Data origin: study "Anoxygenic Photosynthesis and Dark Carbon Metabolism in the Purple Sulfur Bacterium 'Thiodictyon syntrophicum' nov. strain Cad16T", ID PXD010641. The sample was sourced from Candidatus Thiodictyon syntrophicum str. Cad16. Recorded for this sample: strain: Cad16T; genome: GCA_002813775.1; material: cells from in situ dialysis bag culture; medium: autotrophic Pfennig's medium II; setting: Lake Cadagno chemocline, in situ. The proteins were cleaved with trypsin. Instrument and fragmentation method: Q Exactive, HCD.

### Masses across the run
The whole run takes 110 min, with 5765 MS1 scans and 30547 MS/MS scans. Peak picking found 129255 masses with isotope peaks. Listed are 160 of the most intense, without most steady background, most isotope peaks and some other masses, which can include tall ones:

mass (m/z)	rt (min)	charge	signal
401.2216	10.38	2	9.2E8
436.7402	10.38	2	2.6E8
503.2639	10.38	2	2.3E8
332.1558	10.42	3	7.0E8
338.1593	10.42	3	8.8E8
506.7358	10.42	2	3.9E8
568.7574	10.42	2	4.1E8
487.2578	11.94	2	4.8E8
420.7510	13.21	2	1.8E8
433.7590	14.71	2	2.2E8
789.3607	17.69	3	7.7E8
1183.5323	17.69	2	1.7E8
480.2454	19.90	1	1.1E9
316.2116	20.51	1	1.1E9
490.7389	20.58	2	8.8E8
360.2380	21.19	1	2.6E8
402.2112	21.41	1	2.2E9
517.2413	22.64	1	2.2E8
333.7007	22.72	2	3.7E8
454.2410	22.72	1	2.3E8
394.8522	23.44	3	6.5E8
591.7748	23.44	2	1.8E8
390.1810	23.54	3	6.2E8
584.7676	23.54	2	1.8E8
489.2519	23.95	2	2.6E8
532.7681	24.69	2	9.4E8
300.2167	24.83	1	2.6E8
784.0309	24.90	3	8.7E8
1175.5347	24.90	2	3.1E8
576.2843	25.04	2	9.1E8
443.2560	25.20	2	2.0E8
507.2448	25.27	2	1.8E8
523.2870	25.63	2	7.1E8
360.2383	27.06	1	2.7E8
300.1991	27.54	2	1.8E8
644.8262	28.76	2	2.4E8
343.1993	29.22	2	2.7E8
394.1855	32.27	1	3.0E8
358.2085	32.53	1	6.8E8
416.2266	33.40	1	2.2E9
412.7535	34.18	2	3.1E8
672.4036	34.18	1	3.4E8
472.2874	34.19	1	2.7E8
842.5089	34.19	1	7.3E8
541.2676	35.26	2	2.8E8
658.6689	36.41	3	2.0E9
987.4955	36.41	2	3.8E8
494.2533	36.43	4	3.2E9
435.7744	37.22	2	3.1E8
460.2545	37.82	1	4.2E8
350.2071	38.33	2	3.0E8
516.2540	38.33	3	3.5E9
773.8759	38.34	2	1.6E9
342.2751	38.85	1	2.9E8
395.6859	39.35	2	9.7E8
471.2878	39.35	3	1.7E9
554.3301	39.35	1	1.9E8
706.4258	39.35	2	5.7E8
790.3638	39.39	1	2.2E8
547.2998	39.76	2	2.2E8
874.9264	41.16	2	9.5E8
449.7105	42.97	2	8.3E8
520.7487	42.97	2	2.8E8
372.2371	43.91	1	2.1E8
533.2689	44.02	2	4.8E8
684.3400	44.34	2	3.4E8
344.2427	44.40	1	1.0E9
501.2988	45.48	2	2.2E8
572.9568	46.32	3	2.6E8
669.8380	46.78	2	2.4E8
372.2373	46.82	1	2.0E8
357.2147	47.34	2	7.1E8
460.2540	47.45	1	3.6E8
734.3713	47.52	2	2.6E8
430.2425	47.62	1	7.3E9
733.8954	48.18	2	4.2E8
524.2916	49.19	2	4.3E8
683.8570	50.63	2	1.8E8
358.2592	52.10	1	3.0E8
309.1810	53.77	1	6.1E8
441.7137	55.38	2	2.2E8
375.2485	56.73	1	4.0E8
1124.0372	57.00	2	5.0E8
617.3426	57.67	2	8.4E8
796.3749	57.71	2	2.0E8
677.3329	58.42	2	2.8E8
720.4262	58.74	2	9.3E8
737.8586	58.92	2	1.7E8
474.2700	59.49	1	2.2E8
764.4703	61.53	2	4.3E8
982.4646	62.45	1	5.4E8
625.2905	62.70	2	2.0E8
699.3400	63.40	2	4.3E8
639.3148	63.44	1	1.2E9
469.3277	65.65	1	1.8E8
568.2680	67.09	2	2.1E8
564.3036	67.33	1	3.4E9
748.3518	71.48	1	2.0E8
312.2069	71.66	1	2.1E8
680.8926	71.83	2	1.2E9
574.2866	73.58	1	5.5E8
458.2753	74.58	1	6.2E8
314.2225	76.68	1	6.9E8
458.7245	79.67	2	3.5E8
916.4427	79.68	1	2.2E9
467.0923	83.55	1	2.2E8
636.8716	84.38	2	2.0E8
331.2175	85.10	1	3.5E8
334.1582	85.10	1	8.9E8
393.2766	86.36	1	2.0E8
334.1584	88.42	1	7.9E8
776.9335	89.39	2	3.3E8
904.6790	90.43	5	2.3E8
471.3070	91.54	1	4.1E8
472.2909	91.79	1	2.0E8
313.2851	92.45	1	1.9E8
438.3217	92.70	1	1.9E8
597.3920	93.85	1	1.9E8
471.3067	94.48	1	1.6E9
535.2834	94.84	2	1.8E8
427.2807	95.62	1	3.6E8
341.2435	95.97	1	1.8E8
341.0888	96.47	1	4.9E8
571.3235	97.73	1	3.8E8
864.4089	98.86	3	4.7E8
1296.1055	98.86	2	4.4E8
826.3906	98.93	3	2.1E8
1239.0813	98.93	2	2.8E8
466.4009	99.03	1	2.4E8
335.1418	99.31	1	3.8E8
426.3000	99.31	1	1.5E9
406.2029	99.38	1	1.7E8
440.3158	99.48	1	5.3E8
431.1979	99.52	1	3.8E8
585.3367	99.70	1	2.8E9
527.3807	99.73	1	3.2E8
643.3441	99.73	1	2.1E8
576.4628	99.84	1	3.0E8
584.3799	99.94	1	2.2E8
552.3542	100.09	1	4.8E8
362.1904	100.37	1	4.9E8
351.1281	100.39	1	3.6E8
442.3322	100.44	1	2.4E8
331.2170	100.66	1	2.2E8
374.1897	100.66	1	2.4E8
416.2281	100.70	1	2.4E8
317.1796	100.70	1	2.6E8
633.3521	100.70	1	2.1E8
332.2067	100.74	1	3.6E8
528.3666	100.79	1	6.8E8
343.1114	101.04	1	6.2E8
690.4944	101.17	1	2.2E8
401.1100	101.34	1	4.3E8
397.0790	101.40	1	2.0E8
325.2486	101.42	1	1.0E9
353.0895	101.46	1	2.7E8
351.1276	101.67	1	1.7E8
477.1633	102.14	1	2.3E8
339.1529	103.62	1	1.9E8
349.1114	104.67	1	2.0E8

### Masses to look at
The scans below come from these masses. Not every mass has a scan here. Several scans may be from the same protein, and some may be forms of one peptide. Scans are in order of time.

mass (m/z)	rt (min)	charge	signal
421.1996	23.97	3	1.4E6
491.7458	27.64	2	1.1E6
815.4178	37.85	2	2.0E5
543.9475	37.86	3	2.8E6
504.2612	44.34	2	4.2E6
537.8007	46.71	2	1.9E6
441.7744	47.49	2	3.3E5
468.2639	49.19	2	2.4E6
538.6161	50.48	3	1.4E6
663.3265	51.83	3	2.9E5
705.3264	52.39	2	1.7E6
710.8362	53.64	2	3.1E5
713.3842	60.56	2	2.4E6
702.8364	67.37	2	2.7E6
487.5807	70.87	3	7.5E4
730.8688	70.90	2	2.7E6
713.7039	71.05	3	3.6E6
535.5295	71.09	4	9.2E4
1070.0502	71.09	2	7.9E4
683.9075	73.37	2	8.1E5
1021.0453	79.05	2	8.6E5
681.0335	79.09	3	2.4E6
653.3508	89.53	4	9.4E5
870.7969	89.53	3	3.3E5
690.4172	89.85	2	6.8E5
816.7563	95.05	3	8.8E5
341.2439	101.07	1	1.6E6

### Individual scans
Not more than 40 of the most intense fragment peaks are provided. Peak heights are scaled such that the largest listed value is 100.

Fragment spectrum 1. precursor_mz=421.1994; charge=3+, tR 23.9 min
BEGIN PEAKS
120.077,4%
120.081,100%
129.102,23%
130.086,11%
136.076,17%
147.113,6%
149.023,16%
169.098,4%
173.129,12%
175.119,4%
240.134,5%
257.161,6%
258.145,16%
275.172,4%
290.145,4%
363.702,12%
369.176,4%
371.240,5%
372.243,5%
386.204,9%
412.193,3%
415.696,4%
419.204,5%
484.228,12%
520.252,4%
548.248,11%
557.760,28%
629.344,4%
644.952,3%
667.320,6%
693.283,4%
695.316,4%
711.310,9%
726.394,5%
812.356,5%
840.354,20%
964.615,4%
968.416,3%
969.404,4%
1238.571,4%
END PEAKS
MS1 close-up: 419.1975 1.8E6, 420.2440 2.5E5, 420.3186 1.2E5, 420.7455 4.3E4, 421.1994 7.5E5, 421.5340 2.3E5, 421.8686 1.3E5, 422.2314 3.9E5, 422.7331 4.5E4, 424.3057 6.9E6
Peaks accounted for: 147.113 = y1; 275.172 = y2; 484.228 = y7++; 557.760 = y8++; 695.316 = b5; 129.102 = y1-H2O; 130.086 = y1-NH3; 257.161 = y2-H2O; 258.145 = y2-NH3; 386.204 = y3-H2O; 969.404 = b7-H2O; 667.320 = a5; 419.204 = int(FRD); 548.248 = int(FRDE); 120.081 = immonium F; 136.076 = immonium Y
Proposed sequence: FFRDEYEQK
Reliability: 95%
Lower-ranked matches: nothing close
Protein: NADH-quinone oxidoreductase subunit F (THSYN_09500, A0A2K8U6I0, Candidatus Thiodictyon)

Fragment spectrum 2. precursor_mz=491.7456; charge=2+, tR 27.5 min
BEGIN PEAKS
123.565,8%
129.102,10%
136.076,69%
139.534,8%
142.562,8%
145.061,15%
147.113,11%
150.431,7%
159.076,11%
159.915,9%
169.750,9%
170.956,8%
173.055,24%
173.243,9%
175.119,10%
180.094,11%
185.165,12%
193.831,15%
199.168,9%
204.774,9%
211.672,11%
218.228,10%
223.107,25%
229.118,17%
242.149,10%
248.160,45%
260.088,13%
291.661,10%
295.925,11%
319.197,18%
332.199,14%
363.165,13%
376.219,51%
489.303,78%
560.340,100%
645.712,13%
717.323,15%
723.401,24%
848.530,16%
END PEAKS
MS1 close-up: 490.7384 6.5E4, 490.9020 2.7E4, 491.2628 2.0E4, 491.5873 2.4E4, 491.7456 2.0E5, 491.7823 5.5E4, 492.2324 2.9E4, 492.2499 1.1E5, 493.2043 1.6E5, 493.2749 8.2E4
Peaks accounted for: 147.113 = y1; 248.160 = y2; 319.197 = y3; 376.219 = y4; 489.303 = y5; 560.340 = y6; 723.401 = y7; 173.055 = b2; 260.088 = b3; 129.102 = y1-H2O; 717.323 = b8-H2O; 145.061 = a2; 242.149 = int(ALG); 136.076 = immonium Y
Proposed sequence: DGSYALGATK
Reliability: 99%
Lower-ranked matches: nothing close
Protein: Phosphate transport system permease protein (THSYN_05755, A0A2K8U4J0, Candidatus Thiodictyon)

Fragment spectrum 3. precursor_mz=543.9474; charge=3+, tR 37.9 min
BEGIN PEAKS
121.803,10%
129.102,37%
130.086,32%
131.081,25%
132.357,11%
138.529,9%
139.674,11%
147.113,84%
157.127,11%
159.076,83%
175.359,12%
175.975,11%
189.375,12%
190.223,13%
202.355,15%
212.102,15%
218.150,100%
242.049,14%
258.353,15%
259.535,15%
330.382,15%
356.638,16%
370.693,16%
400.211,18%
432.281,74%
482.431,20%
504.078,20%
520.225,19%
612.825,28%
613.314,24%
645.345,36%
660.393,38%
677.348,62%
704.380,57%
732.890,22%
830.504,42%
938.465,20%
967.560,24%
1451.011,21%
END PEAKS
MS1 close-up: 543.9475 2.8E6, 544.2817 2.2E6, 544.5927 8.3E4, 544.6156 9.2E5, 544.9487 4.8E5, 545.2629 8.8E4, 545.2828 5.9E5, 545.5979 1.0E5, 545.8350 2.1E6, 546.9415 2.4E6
Peaks accounted for: 147.113 = y1; 218.150 = y2; 432.281 = y4; 660.393 = y6; 830.504 = y8; 967.560 = y9; 159.076 = b2; 129.102 = y1-H2O; 130.086 = y1-NH3; 612.825 = y11-H2O++; 613.314 = y11-NH3++; 677.348 = y12-NH3++; 131.081 = a2
Proposed sequence: TGTQQM(ox)HGLLDTIAK
Reliability: 99%
Lower-ranked matches: nothing close
Protein: NADH-quinone oxidoreductase subunit F (THSYN_09500, A0A2K8U6I0, Candidatus Thiodictyon)

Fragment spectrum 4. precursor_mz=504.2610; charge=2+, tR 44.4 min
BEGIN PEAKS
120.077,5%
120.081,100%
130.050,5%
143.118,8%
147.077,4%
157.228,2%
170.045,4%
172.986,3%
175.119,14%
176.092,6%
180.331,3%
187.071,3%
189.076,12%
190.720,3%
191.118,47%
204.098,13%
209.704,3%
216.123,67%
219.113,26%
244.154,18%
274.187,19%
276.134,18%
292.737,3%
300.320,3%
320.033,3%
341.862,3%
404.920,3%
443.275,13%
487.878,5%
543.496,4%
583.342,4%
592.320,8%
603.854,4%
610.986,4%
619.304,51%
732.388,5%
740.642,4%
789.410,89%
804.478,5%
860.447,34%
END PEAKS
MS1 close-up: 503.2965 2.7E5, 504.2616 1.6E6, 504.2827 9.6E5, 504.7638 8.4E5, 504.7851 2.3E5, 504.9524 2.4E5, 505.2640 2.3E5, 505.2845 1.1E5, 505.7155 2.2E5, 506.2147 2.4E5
Peaks accounted for: 175.119 = y1; 274.187 = y2; 619.304 = y5; 732.388 = y6; 789.410 = y7; 860.447 = y8; 219.113 = b2; 276.134 = b3; 191.118 = a2; 120.081 = immonium F
Proposed sequence: FAGIDTEVR
Reliability: 99%
Lower-ranked matches: nothing close
Protein: NADH-quinone oxidoreductase subunit F (THSYN_09500, A0A2K8U6I0, Candidatus Thiodictyon)

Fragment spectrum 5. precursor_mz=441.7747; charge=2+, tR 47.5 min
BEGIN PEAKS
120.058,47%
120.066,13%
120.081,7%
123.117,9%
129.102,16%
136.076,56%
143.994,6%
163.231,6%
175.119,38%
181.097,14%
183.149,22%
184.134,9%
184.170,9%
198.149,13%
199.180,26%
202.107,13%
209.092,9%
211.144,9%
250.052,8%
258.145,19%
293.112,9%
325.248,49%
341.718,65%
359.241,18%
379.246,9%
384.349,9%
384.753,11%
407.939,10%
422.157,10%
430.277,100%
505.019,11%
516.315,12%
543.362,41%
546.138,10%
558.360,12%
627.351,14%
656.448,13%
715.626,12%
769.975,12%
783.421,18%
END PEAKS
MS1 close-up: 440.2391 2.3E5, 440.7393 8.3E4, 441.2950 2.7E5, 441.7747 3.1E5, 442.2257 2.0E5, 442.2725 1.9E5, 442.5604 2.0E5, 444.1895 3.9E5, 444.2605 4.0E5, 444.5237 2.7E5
Peaks accounted for: 175.119 = y1; 359.241 = y3; 430.277 = y4; 543.362 = y5; 656.448 = y6; 209.092 = b2-H2O
Proposed sequence: EPIIAAIR
Reliability: 95%
Lower-ranked matches: nothing close
Protein: SUF system Fe-S cluster assembly protein (THSYN_06865, A0A2K8U6M8, Candidatus Thiodictyon)

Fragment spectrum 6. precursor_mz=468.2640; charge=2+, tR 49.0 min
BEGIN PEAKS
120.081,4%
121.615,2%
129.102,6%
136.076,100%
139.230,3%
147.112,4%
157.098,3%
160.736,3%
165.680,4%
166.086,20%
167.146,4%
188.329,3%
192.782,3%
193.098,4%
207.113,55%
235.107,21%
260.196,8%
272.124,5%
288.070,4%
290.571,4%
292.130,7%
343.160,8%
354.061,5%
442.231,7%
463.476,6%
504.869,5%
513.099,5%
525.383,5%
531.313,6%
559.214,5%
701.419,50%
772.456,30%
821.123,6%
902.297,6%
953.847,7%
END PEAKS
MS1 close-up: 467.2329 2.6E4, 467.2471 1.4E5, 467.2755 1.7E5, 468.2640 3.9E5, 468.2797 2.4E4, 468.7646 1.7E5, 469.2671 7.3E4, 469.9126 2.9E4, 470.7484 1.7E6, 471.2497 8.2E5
Peaks accounted for: 147.112 = y1; 260.196 = y2; 531.313 = y5; 701.419 = y7; 772.456 = y8; 235.107 = b2; 292.130 = b3; 129.102 = y1-H2O; 207.113 = a2; 272.124 = int(GDV); 343.160 = int(GIGD); 136.076 = immonium Y
Proposed sequence: YAGIGDVIK
Reliability: 99%
Lower-ranked matches: nothing close
Protein: Large ribosomal subunit protein uL14 (rplN, A0A2K8UEX0, Candidatus Thiodictyon)

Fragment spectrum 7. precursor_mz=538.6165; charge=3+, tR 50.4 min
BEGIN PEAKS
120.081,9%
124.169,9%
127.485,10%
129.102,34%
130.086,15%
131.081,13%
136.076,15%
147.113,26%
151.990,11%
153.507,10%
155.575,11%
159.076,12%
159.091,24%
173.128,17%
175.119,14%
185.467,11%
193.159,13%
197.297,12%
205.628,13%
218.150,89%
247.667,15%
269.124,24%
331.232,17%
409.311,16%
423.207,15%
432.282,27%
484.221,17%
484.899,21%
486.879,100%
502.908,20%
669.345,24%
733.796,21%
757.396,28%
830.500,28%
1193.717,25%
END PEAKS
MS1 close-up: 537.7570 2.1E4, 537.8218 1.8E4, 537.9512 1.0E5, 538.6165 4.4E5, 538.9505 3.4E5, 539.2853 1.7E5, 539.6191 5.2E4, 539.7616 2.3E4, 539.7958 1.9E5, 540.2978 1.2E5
Against scan 3, the neutral mass is about 15.99 Da lighter. Shared peaks include scan 3's b2, y1, y2, y4 and y8.
Peaks accounted for: 147.113 = y1; 218.150 = y2; 331.232 = y3; 432.282 = y4; 830.500 = y8; 159.076 = b2; 129.102 = y1-H2O; 130.086 = y1-NH3; 669.345 = y12-NH3++; 131.081 = a2
Proposed sequence: TGTQQMHGLLDTIAK
Reliability: 90%
Lower-ranked matches: nothing close
Protein: NADH-quinone oxidoreductase subunit F (THSYN_09500, A0A2K8U6I0, Candidatus Thiodictyon)

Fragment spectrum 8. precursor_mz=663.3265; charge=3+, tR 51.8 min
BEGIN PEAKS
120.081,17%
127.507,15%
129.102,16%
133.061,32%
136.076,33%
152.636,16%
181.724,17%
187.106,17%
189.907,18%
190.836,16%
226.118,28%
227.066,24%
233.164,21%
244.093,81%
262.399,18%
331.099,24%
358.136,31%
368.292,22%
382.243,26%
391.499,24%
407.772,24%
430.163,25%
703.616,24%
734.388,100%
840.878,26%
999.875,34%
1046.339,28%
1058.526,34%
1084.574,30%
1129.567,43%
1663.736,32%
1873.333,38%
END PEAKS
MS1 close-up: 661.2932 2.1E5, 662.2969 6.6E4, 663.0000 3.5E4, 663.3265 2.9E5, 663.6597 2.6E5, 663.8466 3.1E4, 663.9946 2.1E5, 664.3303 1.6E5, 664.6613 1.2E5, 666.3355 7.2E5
Peaks accounted for: nothing assigned
Proposed sequence: unassigned

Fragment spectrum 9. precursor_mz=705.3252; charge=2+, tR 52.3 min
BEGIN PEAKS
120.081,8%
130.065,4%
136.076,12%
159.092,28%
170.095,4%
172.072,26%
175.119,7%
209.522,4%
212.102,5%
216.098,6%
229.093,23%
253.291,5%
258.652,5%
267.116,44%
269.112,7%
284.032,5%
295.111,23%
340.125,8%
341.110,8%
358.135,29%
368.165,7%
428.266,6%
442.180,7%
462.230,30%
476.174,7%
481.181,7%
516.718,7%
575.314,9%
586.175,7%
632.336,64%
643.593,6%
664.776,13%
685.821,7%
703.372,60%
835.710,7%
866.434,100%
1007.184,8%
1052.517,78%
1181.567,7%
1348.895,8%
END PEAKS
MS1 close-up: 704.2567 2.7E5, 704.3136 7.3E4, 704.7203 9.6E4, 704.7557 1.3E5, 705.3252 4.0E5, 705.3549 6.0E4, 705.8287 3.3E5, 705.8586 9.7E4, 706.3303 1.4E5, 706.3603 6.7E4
Peaks accounted for: 175.119 = y1; 462.230 = y4; 575.314 = y5; 632.336 = y6; 703.372 = y7; 866.434 = y8; 1052.517 = y9; 1181.567 = y10; 172.072 = b2; 229.093 = b3; 358.135 = b4; 340.125 = b4-H2O; 341.110 = b4-NH3; 136.076 = immonium Y; 159.092 = immonium W
Proposed sequence: NGGEWYAGIGTER
Reliability: 99%
Lower-ranked matches: nothing close
Protein: NADH-quinone oxidoreductase subunit F (THSYN_09500, A0A2K8U6I0, Candidatus Thiodictyon)

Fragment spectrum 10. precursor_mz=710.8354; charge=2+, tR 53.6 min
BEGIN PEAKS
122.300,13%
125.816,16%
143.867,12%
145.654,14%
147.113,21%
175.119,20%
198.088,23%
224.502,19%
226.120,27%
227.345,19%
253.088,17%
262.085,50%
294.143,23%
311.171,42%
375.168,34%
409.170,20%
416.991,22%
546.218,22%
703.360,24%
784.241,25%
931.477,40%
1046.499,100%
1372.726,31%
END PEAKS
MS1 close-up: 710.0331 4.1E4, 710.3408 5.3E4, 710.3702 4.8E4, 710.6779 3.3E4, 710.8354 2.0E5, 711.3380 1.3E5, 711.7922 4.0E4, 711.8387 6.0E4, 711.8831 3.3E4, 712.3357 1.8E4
Peaks accounted for: 147.113 = y1; 703.360 = y6; 931.477 = y8; 1046.499 = y9; 262.085 = b2; 375.168 = b3; 198.088 = b2-CH4SO; 311.171 = b3-CH4SO
Proposed sequence: M(ox)NIDDIDELAQK
Reliability: 90%
Lower-ranked matches: nothing close
Protein: NADH-quinone oxidoreductase subunit F (THSYN_09500, A0A2K8U6I0, Candidatus Thiodictyon)

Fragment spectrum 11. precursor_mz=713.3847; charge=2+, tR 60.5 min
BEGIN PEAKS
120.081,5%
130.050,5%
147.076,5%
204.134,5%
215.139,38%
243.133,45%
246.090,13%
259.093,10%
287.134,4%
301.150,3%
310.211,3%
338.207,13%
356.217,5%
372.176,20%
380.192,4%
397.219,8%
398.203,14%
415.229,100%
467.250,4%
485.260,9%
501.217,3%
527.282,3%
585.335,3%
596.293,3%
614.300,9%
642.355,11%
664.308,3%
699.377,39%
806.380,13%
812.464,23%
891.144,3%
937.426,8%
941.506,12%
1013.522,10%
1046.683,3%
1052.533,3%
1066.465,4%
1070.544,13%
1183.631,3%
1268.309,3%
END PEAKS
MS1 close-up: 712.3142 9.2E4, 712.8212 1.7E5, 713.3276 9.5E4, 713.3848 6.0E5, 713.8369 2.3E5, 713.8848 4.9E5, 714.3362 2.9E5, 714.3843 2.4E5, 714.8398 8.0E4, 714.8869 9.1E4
Peaks accounted for: 204.134 = y2; 415.229 = y4; 585.335 = y6; 642.355 = y7; 699.377 = y8; 812.464 = y9; 941.506 = y10; 1070.544 = y11; 1183.631 = y12; 243.133 = b2; 356.217 = b3; 485.260 = b4; 614.300 = b5; 301.150 = y3-NH3; 397.219 = y4-H2O; 398.203 = y4-NH3; 1052.533 = y11-H2O; 338.207 = b3-H2O; 467.250 = b4-H2O; 596.293 = b5-H2O; 215.139 = a2; 259.093 = int(EE); 372.176 = int(IEE)
Proposed sequence: EIIEEIGGGIPNGK
Reliability: 99%
Lower-ranked matches: nothing close
Protein: NADH-quinone oxidoreductase subunit F (THSYN_09500, A0A2K8U6I0, Candidatus Thiodictyon)

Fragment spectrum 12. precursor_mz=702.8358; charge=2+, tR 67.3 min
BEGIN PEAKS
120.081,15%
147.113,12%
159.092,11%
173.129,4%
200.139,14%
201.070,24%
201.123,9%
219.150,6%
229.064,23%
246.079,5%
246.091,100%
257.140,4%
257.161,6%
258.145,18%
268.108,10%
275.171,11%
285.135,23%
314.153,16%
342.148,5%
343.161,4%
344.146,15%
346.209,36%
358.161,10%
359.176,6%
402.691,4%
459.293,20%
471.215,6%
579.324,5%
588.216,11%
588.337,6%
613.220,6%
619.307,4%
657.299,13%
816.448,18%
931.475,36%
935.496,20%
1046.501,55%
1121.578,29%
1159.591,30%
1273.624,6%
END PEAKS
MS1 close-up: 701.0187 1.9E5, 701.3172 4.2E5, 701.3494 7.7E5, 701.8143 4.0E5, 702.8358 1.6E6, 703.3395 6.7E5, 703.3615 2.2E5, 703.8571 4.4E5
Compared with scan 10, this peptide measures about 16.00 Da lighter. The peaks in common include scan 10's y1, y8 and y9. Moved by the same mass: that scan's b2 to 246.091, b3 to 359.176.
Peaks accounted for: 147.113 = y1; 275.171 = y2; 346.209 = y3; 459.293 = y4; 588.337 = y5; 816.448 = y7; 931.475 = y8; 1046.501 = y9; 1159.591 = y10; 1273.624 = y11; 246.091 = b2; 359.176 = b3; 257.161 = y2-H2O; 258.145 = y2-NH3; 229.064 = b2-NH3; 342.148 = b3-NH3; 343.161 = int(NID); 344.146 = int(IDD); 358.161 = int(IDE)
Proposed sequence: MNIDDIDELAQK
Reliability: 99%
Lower-ranked matches: nothing close
Protein: NADH-quinone oxidoreductase subunit F (THSYN_09500, A0A2K8U6I0, Candidatus Thiodictyon)
Further peaks fit a co-eluting peptide: FHWAVADYLQR, 2+, precursor 703.36. Ions: 285.135 = b2; 471.215 = b3; 579.324 = y4; 935.496 = y8; 1121.578 = y9

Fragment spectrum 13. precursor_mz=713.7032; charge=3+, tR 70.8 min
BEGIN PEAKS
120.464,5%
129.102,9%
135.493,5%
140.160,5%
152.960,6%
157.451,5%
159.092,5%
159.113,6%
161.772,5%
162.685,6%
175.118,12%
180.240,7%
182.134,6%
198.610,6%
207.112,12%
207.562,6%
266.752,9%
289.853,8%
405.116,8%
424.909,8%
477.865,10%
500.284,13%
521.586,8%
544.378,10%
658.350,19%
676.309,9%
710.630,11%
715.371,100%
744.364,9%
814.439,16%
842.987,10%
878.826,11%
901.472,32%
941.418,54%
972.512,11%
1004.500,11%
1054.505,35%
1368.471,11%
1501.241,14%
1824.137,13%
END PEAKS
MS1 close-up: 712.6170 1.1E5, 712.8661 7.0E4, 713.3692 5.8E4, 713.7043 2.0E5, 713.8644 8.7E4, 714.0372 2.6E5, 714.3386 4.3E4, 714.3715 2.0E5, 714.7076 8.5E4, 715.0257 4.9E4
Peaks accounted for: 175.118 = y1; 500.284 = y4; 658.350 = y6; 715.371 = y7; 814.439 = y8; 901.472 = y9; 972.512 = y10; 941.418 = b9; 1054.505 = b10
Proposed sequence: EVKPDDAADIIASVGGTPVER
Reliability: 90%
Lower-ranked matches: nothing close
Protein: NADH-quinone oxidoreductase subunit F (THSYN_09500, A0A2K8U6I0, Candidatus Thiodictyon)

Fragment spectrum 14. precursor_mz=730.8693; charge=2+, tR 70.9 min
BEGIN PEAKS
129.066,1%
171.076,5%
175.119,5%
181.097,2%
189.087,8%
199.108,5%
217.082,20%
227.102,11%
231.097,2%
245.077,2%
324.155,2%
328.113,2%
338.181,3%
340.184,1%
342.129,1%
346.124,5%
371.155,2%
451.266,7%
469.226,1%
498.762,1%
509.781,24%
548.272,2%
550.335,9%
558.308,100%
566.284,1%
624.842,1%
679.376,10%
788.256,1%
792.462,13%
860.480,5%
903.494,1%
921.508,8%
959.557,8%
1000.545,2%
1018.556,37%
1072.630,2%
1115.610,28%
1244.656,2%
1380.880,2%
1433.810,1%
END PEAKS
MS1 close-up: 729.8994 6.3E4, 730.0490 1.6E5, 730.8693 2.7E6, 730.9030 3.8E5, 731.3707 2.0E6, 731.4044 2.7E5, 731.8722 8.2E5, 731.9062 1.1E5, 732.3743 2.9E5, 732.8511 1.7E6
Peaks accounted for: 175.119 = y1; 338.181 = y2; 451.266 = y3; 550.335 = y4; 679.376 = y5; 792.462 = y6; 921.508 = y7; 1018.556 = y8; 509.781 = y8++; 1115.610 = y9; 558.308 = y9++; 1244.656 = y10; 217.082 = b2; 346.124 = b3; 903.494 = y7-H2O; 1000.545 = y8-H2O; 328.113 = b3-H2O; 189.087 = a2; 199.108 = int(EP-CO); 227.102 = int(EP); 245.077 = int(DE); 324.155 = int(EPP); 340.184 = int(PEL); 342.129 = int(DEP); 469.226 = int(PELE); 566.284 = int(PPELE)
Proposed sequence: TDEPPELEVLYR
Reliability: 99%
Lower-ranked matches: nothing close
Protein: NADH-quinone oxidoreductase subunit F (THSYN_09500, A0A2K8U6I0, Candidatus Thiodictyon)

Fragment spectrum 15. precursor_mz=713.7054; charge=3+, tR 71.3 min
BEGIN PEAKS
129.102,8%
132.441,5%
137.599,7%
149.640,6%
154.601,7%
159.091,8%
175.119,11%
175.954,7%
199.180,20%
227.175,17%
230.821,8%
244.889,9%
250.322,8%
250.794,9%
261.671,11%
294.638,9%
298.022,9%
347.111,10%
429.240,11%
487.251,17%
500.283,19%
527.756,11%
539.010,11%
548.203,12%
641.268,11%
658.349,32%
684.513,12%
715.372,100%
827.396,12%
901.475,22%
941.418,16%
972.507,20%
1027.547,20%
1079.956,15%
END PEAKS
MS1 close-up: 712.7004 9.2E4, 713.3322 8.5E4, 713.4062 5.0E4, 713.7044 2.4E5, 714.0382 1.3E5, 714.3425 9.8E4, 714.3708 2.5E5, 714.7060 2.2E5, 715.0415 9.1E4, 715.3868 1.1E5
The same precursor as scan 13. Recurring here: scan 13's b9, y1, y4, y6, y7, y9 and y10.
Peaks accounted for: 175.119 = y1; 500.283 = y4; 658.349 = y6; 715.372 = y7; 901.475 = y9; 972.507 = y10; 941.418 = b9; 527.756 = b10++; 199.180 = int(II-CO); 227.175 = int(II)
Proposed sequence: EVKPDDAADIIASVGGTPVER
Reliability: 90%
Lower-ranked matches: nothing close
Protein: NADH-quinone oxidoreductase subunit F (THSYN_09500, A0A2K8U6I0, Candidatus Thiodictyon)

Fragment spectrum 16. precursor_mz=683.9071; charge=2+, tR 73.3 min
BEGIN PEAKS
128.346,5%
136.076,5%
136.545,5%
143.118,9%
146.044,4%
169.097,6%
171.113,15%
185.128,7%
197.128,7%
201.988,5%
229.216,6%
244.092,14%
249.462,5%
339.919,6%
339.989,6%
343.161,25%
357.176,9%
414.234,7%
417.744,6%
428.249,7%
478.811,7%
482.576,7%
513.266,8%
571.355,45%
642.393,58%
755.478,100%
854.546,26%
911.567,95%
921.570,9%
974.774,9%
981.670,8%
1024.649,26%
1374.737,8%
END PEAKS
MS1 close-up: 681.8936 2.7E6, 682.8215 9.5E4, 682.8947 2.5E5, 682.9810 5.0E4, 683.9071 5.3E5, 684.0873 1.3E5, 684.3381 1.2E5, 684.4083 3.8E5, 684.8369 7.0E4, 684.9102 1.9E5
Peaks accounted for: 571.355 = y5; 642.393 = y6; 755.478 = y7; 854.546 = y8; 911.567 = y9; 1024.649 = y10; 171.113 = b2; 343.161 = b4; 513.266 = b6; 143.118 = a2; 169.097 = int(AP); 185.128 = int(IA); 197.128 = int(PV); 244.092 = int(AGD); 357.176 = int(AGDL)
Proposed sequence: VAGDLGVIAPVSLR
Reliability: 99%
Lower-ranked matches: nothing close
Protein: Diaminopimelate decarboxylase (lysA, A0A2K8U327, Candidatus Thiodictyon)

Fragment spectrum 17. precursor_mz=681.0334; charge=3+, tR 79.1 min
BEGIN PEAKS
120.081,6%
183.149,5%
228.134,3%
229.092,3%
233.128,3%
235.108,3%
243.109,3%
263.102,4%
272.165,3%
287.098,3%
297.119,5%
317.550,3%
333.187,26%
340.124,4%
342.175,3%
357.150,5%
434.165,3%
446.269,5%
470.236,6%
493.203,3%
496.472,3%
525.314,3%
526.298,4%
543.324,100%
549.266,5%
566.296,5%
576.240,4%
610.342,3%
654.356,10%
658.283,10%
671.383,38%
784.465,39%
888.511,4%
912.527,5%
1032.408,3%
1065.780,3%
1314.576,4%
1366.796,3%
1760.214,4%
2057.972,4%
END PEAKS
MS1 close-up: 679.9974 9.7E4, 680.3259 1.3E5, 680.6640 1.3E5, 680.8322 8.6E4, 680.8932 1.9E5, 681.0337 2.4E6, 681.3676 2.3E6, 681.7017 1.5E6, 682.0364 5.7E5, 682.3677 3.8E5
Peaks accounted for: 333.187 = y3; 446.269 = y4; 543.324 = y5; 272.165 = y5++; 671.383 = y6; 784.465 = y7; 912.527 = y8; 263.102 = b2; 434.165 = b4; 576.240 = b6; 525.314 = y5-H2O; 526.298 = y5-NH3; 654.356 = y6-NH3; 658.283 = b7-NH3; 235.108 = a2; 228.134 = int(LN); 229.092 = int(NN); 243.109 = int(NQ); 287.098 = int(DGN); 342.175 = int(LNN); 357.150 = int(NNQ); 470.236 = int(LNNQ); 120.081 = immonium F
Proposed sequence: FDGNAAVLLNNQLQPIGTR
Reliability: 99%
Lower-ranked matches: nothing close
Protein: Large ribosomal subunit protein uL14 (rplN, A0A2K8UEX0, Candidatus Thiodictyon)

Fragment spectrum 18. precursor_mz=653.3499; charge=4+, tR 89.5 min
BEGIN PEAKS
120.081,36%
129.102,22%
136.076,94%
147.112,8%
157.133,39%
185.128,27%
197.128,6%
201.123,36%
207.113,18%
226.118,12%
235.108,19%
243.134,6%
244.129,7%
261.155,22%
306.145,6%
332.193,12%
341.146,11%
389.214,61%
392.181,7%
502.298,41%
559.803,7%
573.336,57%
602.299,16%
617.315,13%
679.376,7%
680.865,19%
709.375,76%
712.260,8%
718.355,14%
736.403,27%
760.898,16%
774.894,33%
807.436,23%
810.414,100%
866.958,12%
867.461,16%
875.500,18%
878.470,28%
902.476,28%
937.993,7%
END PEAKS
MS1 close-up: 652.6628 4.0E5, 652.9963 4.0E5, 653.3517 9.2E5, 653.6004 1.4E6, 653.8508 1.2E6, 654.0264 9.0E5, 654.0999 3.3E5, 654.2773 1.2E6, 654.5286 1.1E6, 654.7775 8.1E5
Peaks accounted for: 147.112 = y1; 261.155 = y2; 332.193 = y3; 389.214 = y4; 502.298 = y5; 573.336 = y6; 736.403 = y7; 807.436 = y8; 878.470 = y9; 185.128 = b2; 559.803 = b10++; 680.865 = b12++; 709.375 = b13++; 774.894 = b14++; 810.414 = b15++; 866.958 = b16++; 902.476 = b17++; 937.993 = b18++; 129.102 = y1-H2O; 244.129 = y2-NH3; 617.315 = y13-NH3++; 157.133 = a2; 207.113 = int(AY-CO); 235.108 = int(AY); 243.134 = int(LE); 306.145 = int(AAY); 136.076 = immonium Y; 867.461 = b16++ M+1
Proposed sequence: AILESDPHRVLEGMAIAAYAIGANK
Reliability: 99%
Lower-ranked matches: nothing close
Protein: NADH-quinone oxidoreductase subunit F (THSYN_09500, A0A2K8U6I0, Candidatus Thiodictyon)

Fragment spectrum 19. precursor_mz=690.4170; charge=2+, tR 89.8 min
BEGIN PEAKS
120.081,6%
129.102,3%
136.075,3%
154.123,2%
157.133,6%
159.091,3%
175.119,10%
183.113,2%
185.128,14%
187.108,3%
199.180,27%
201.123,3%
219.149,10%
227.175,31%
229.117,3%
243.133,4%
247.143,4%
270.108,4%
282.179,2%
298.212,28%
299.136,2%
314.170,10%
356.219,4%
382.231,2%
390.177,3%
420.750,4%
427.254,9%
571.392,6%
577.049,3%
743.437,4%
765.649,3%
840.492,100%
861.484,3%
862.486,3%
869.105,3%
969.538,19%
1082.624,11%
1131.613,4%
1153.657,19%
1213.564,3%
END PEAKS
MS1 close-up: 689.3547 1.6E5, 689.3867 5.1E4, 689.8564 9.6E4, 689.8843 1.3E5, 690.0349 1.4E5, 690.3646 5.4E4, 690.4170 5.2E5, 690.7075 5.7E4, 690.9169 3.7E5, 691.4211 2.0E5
Peaks accounted for: 175.119 = y1; 571.392 = y5; 743.437 = y7; 840.492 = y8; 420.750 = y8++; 969.538 = y9; 1082.624 = y10; 1153.657 = y11; 227.175 = b2; 298.212 = b3; 199.180 = a2; 157.133 = int(LA-CO); 185.128 = int(LA); 201.123 = int(DL-CO); 229.117 = int(DL); 243.133 = int(LE); 270.108 = int(PGD); 314.170 = int(ALE); 427.254 = int(LALE)
Proposed sequence: LLALEPGDLLAVR
Reliability: 99%
Lower-ranked matches: nothing close
Protein: Diaminopimelate decarboxylase (lysA, A0A2K8U327, Candidatus Thiodictyon)

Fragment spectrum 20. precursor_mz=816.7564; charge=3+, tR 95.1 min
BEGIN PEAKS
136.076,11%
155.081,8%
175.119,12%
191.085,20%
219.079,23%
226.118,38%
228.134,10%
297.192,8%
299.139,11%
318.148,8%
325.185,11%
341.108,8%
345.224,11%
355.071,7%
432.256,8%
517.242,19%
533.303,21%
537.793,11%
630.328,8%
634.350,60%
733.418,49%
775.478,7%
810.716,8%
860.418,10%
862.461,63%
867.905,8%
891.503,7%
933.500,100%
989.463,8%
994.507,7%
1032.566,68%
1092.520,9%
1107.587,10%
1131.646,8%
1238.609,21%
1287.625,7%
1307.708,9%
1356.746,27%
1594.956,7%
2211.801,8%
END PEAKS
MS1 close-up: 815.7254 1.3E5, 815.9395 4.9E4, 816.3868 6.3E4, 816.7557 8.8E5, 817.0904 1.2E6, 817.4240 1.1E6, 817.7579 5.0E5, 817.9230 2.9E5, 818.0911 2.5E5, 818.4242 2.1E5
Peaks accounted for: 175.119 = y1; 345.224 = y3; 432.256 = y4; 533.303 = y5; 634.350 = y6; 733.418 = y7; 862.461 = y8; 933.500 = y9; 1032.566 = y10; 1131.646 = y11; 1356.746 = y14; 219.079 = b2; 318.148 = b3; 517.242 = b5; 630.328 = b6; 860.418 = b8; 191.085 = a2; 155.081 = int(PG); 226.118 = int(PGA); 228.134 = int(VQ); 325.185 = int(PGAV)
Proposed sequence: SMVQALTEMTPGAVVAEVTTSGLR
Reliability: 99%
Lower-ranked matches: nothing close
Protein: NADH-quinone oxidoreductase subunit F (THSYN_09500, A0A2K8U6I0, Candidatus Thiodictyon)

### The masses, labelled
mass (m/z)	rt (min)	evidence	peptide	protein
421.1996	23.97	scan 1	FFRDEYEQK	NADH-quinone oxidoreductase subunit F (A0A2K8U6I0)
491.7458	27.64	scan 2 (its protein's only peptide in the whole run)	DGSYALGATK	Phosphate transport system permease protein (A0A2K8U4J0) (rests on one peptide)
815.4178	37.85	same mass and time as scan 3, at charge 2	TGTQQM(ox)HGLLDTIAK	NADH-quinone oxidoreductase subunit F (A0A2K8U6I0)
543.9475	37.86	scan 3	TGTQQM(ox)HGLLDTIAK	NADH-quinone oxidoreductase subunit F (A0A2K8U6I0)
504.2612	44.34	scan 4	FAGIDTEVR	NADH-quinone oxidoreductase subunit F (A0A2K8U6I0)
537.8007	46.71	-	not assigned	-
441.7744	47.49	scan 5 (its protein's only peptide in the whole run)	EPIIAAIR	SUF system Fe-S cluster assembly protein (A0A2K8U6M8) (rests on one peptide)
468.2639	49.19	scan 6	YAGIGDVIK	rplN
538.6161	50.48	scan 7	TGTQQMHGLLDTIAK	NADH-quinone oxidoreductase subunit F (A0A2K8U6I0)
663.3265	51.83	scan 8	not assigned	-
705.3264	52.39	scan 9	NGGEWYAGIGTER	NADH-quinone oxidoreductase subunit F (A0A2K8U6I0)
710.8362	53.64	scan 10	M(ox)NIDDIDELAQK	NADH-quinone oxidoreductase subunit F (A0A2K8U6I0)
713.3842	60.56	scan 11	EIIEEIGGGIPNGK	NADH-quinone oxidoreductase subunit F (A0A2K8U6I0)
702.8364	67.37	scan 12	MNIDDIDELAQK	NADH-quinone oxidoreductase subunit F (A0A2K8U6I0)
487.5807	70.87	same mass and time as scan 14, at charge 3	TDEPPELEVLYR	NADH-quinone oxidoreductase subunit F (A0A2K8U6I0)
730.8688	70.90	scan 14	TDEPPELEVLYR	NADH-quinone oxidoreductase subunit F (A0A2K8U6I0)
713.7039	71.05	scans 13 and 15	EVKPDDAADIIASVGGTPVER	NADH-quinone oxidoreductase subunit F (A0A2K8U6I0)
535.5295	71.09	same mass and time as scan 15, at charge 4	EVKPDDAADIIASVGGTPVER	NADH-quinone oxidoreductase subunit F (A0A2K8U6I0)
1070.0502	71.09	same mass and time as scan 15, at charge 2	EVKPDDAADIIASVGGTPVER	NADH-quinone oxidoreductase subunit F (A0A2K8U6I0)
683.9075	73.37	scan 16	VAGDLGVIAPVSLR	lysA
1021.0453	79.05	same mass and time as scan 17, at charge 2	FDGNAAVLLNNQLQPIGTR	rplN
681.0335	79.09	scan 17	FDGNAAVLLNNQLQPIGTR	rplN
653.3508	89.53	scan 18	AILESDPHRVLEGMAIAAYAIGANK	NADH-quinone oxidoreductase subunit F (A0A2K8U6I0)
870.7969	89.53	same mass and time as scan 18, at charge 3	AILESDPHRVLEGMAIAAYAIGANK	NADH-quinone oxidoreductase subunit F (A0A2K8U6I0)
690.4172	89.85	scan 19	LLALEPGDLLAVR	lysA
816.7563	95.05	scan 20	SMVQALTEMTPGAVVAEVTTSGLR	NADH-quinone oxidoreductase subunit F (A0A2K8U6I0)
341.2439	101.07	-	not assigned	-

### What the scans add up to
- Scans 1, 3, 4, 7, 9, 10, 11, 12, 13, 14, 15, 18 and 20: 10 peptides of NADH-quinone oxidoreductase subunit F (THSYN_09500, A0A2K8U6I0, Candidatus Thiodictyon). These scans cover residues 1-12, 17-25, 78-110, 150-173, 215-239, 343-355, 384-397, 471-485 and 525-533 of its 537 residues.
- Scans 6 and 17: 2 peptides of Large ribosomal subunit protein uL14 (rplN, A0A2K8UEX0, Candidatus Thiodictyon). These scans cover residues 32-40 and 79-97 of its 122 residues.
- Scans 16 and 19: 2 peptides of Diaminopimelate decarboxylase (lysA, A0A2K8U327, Candidatus Thiodictyon). These scans cover residues 136-149 and 354-366 of its 415 residues.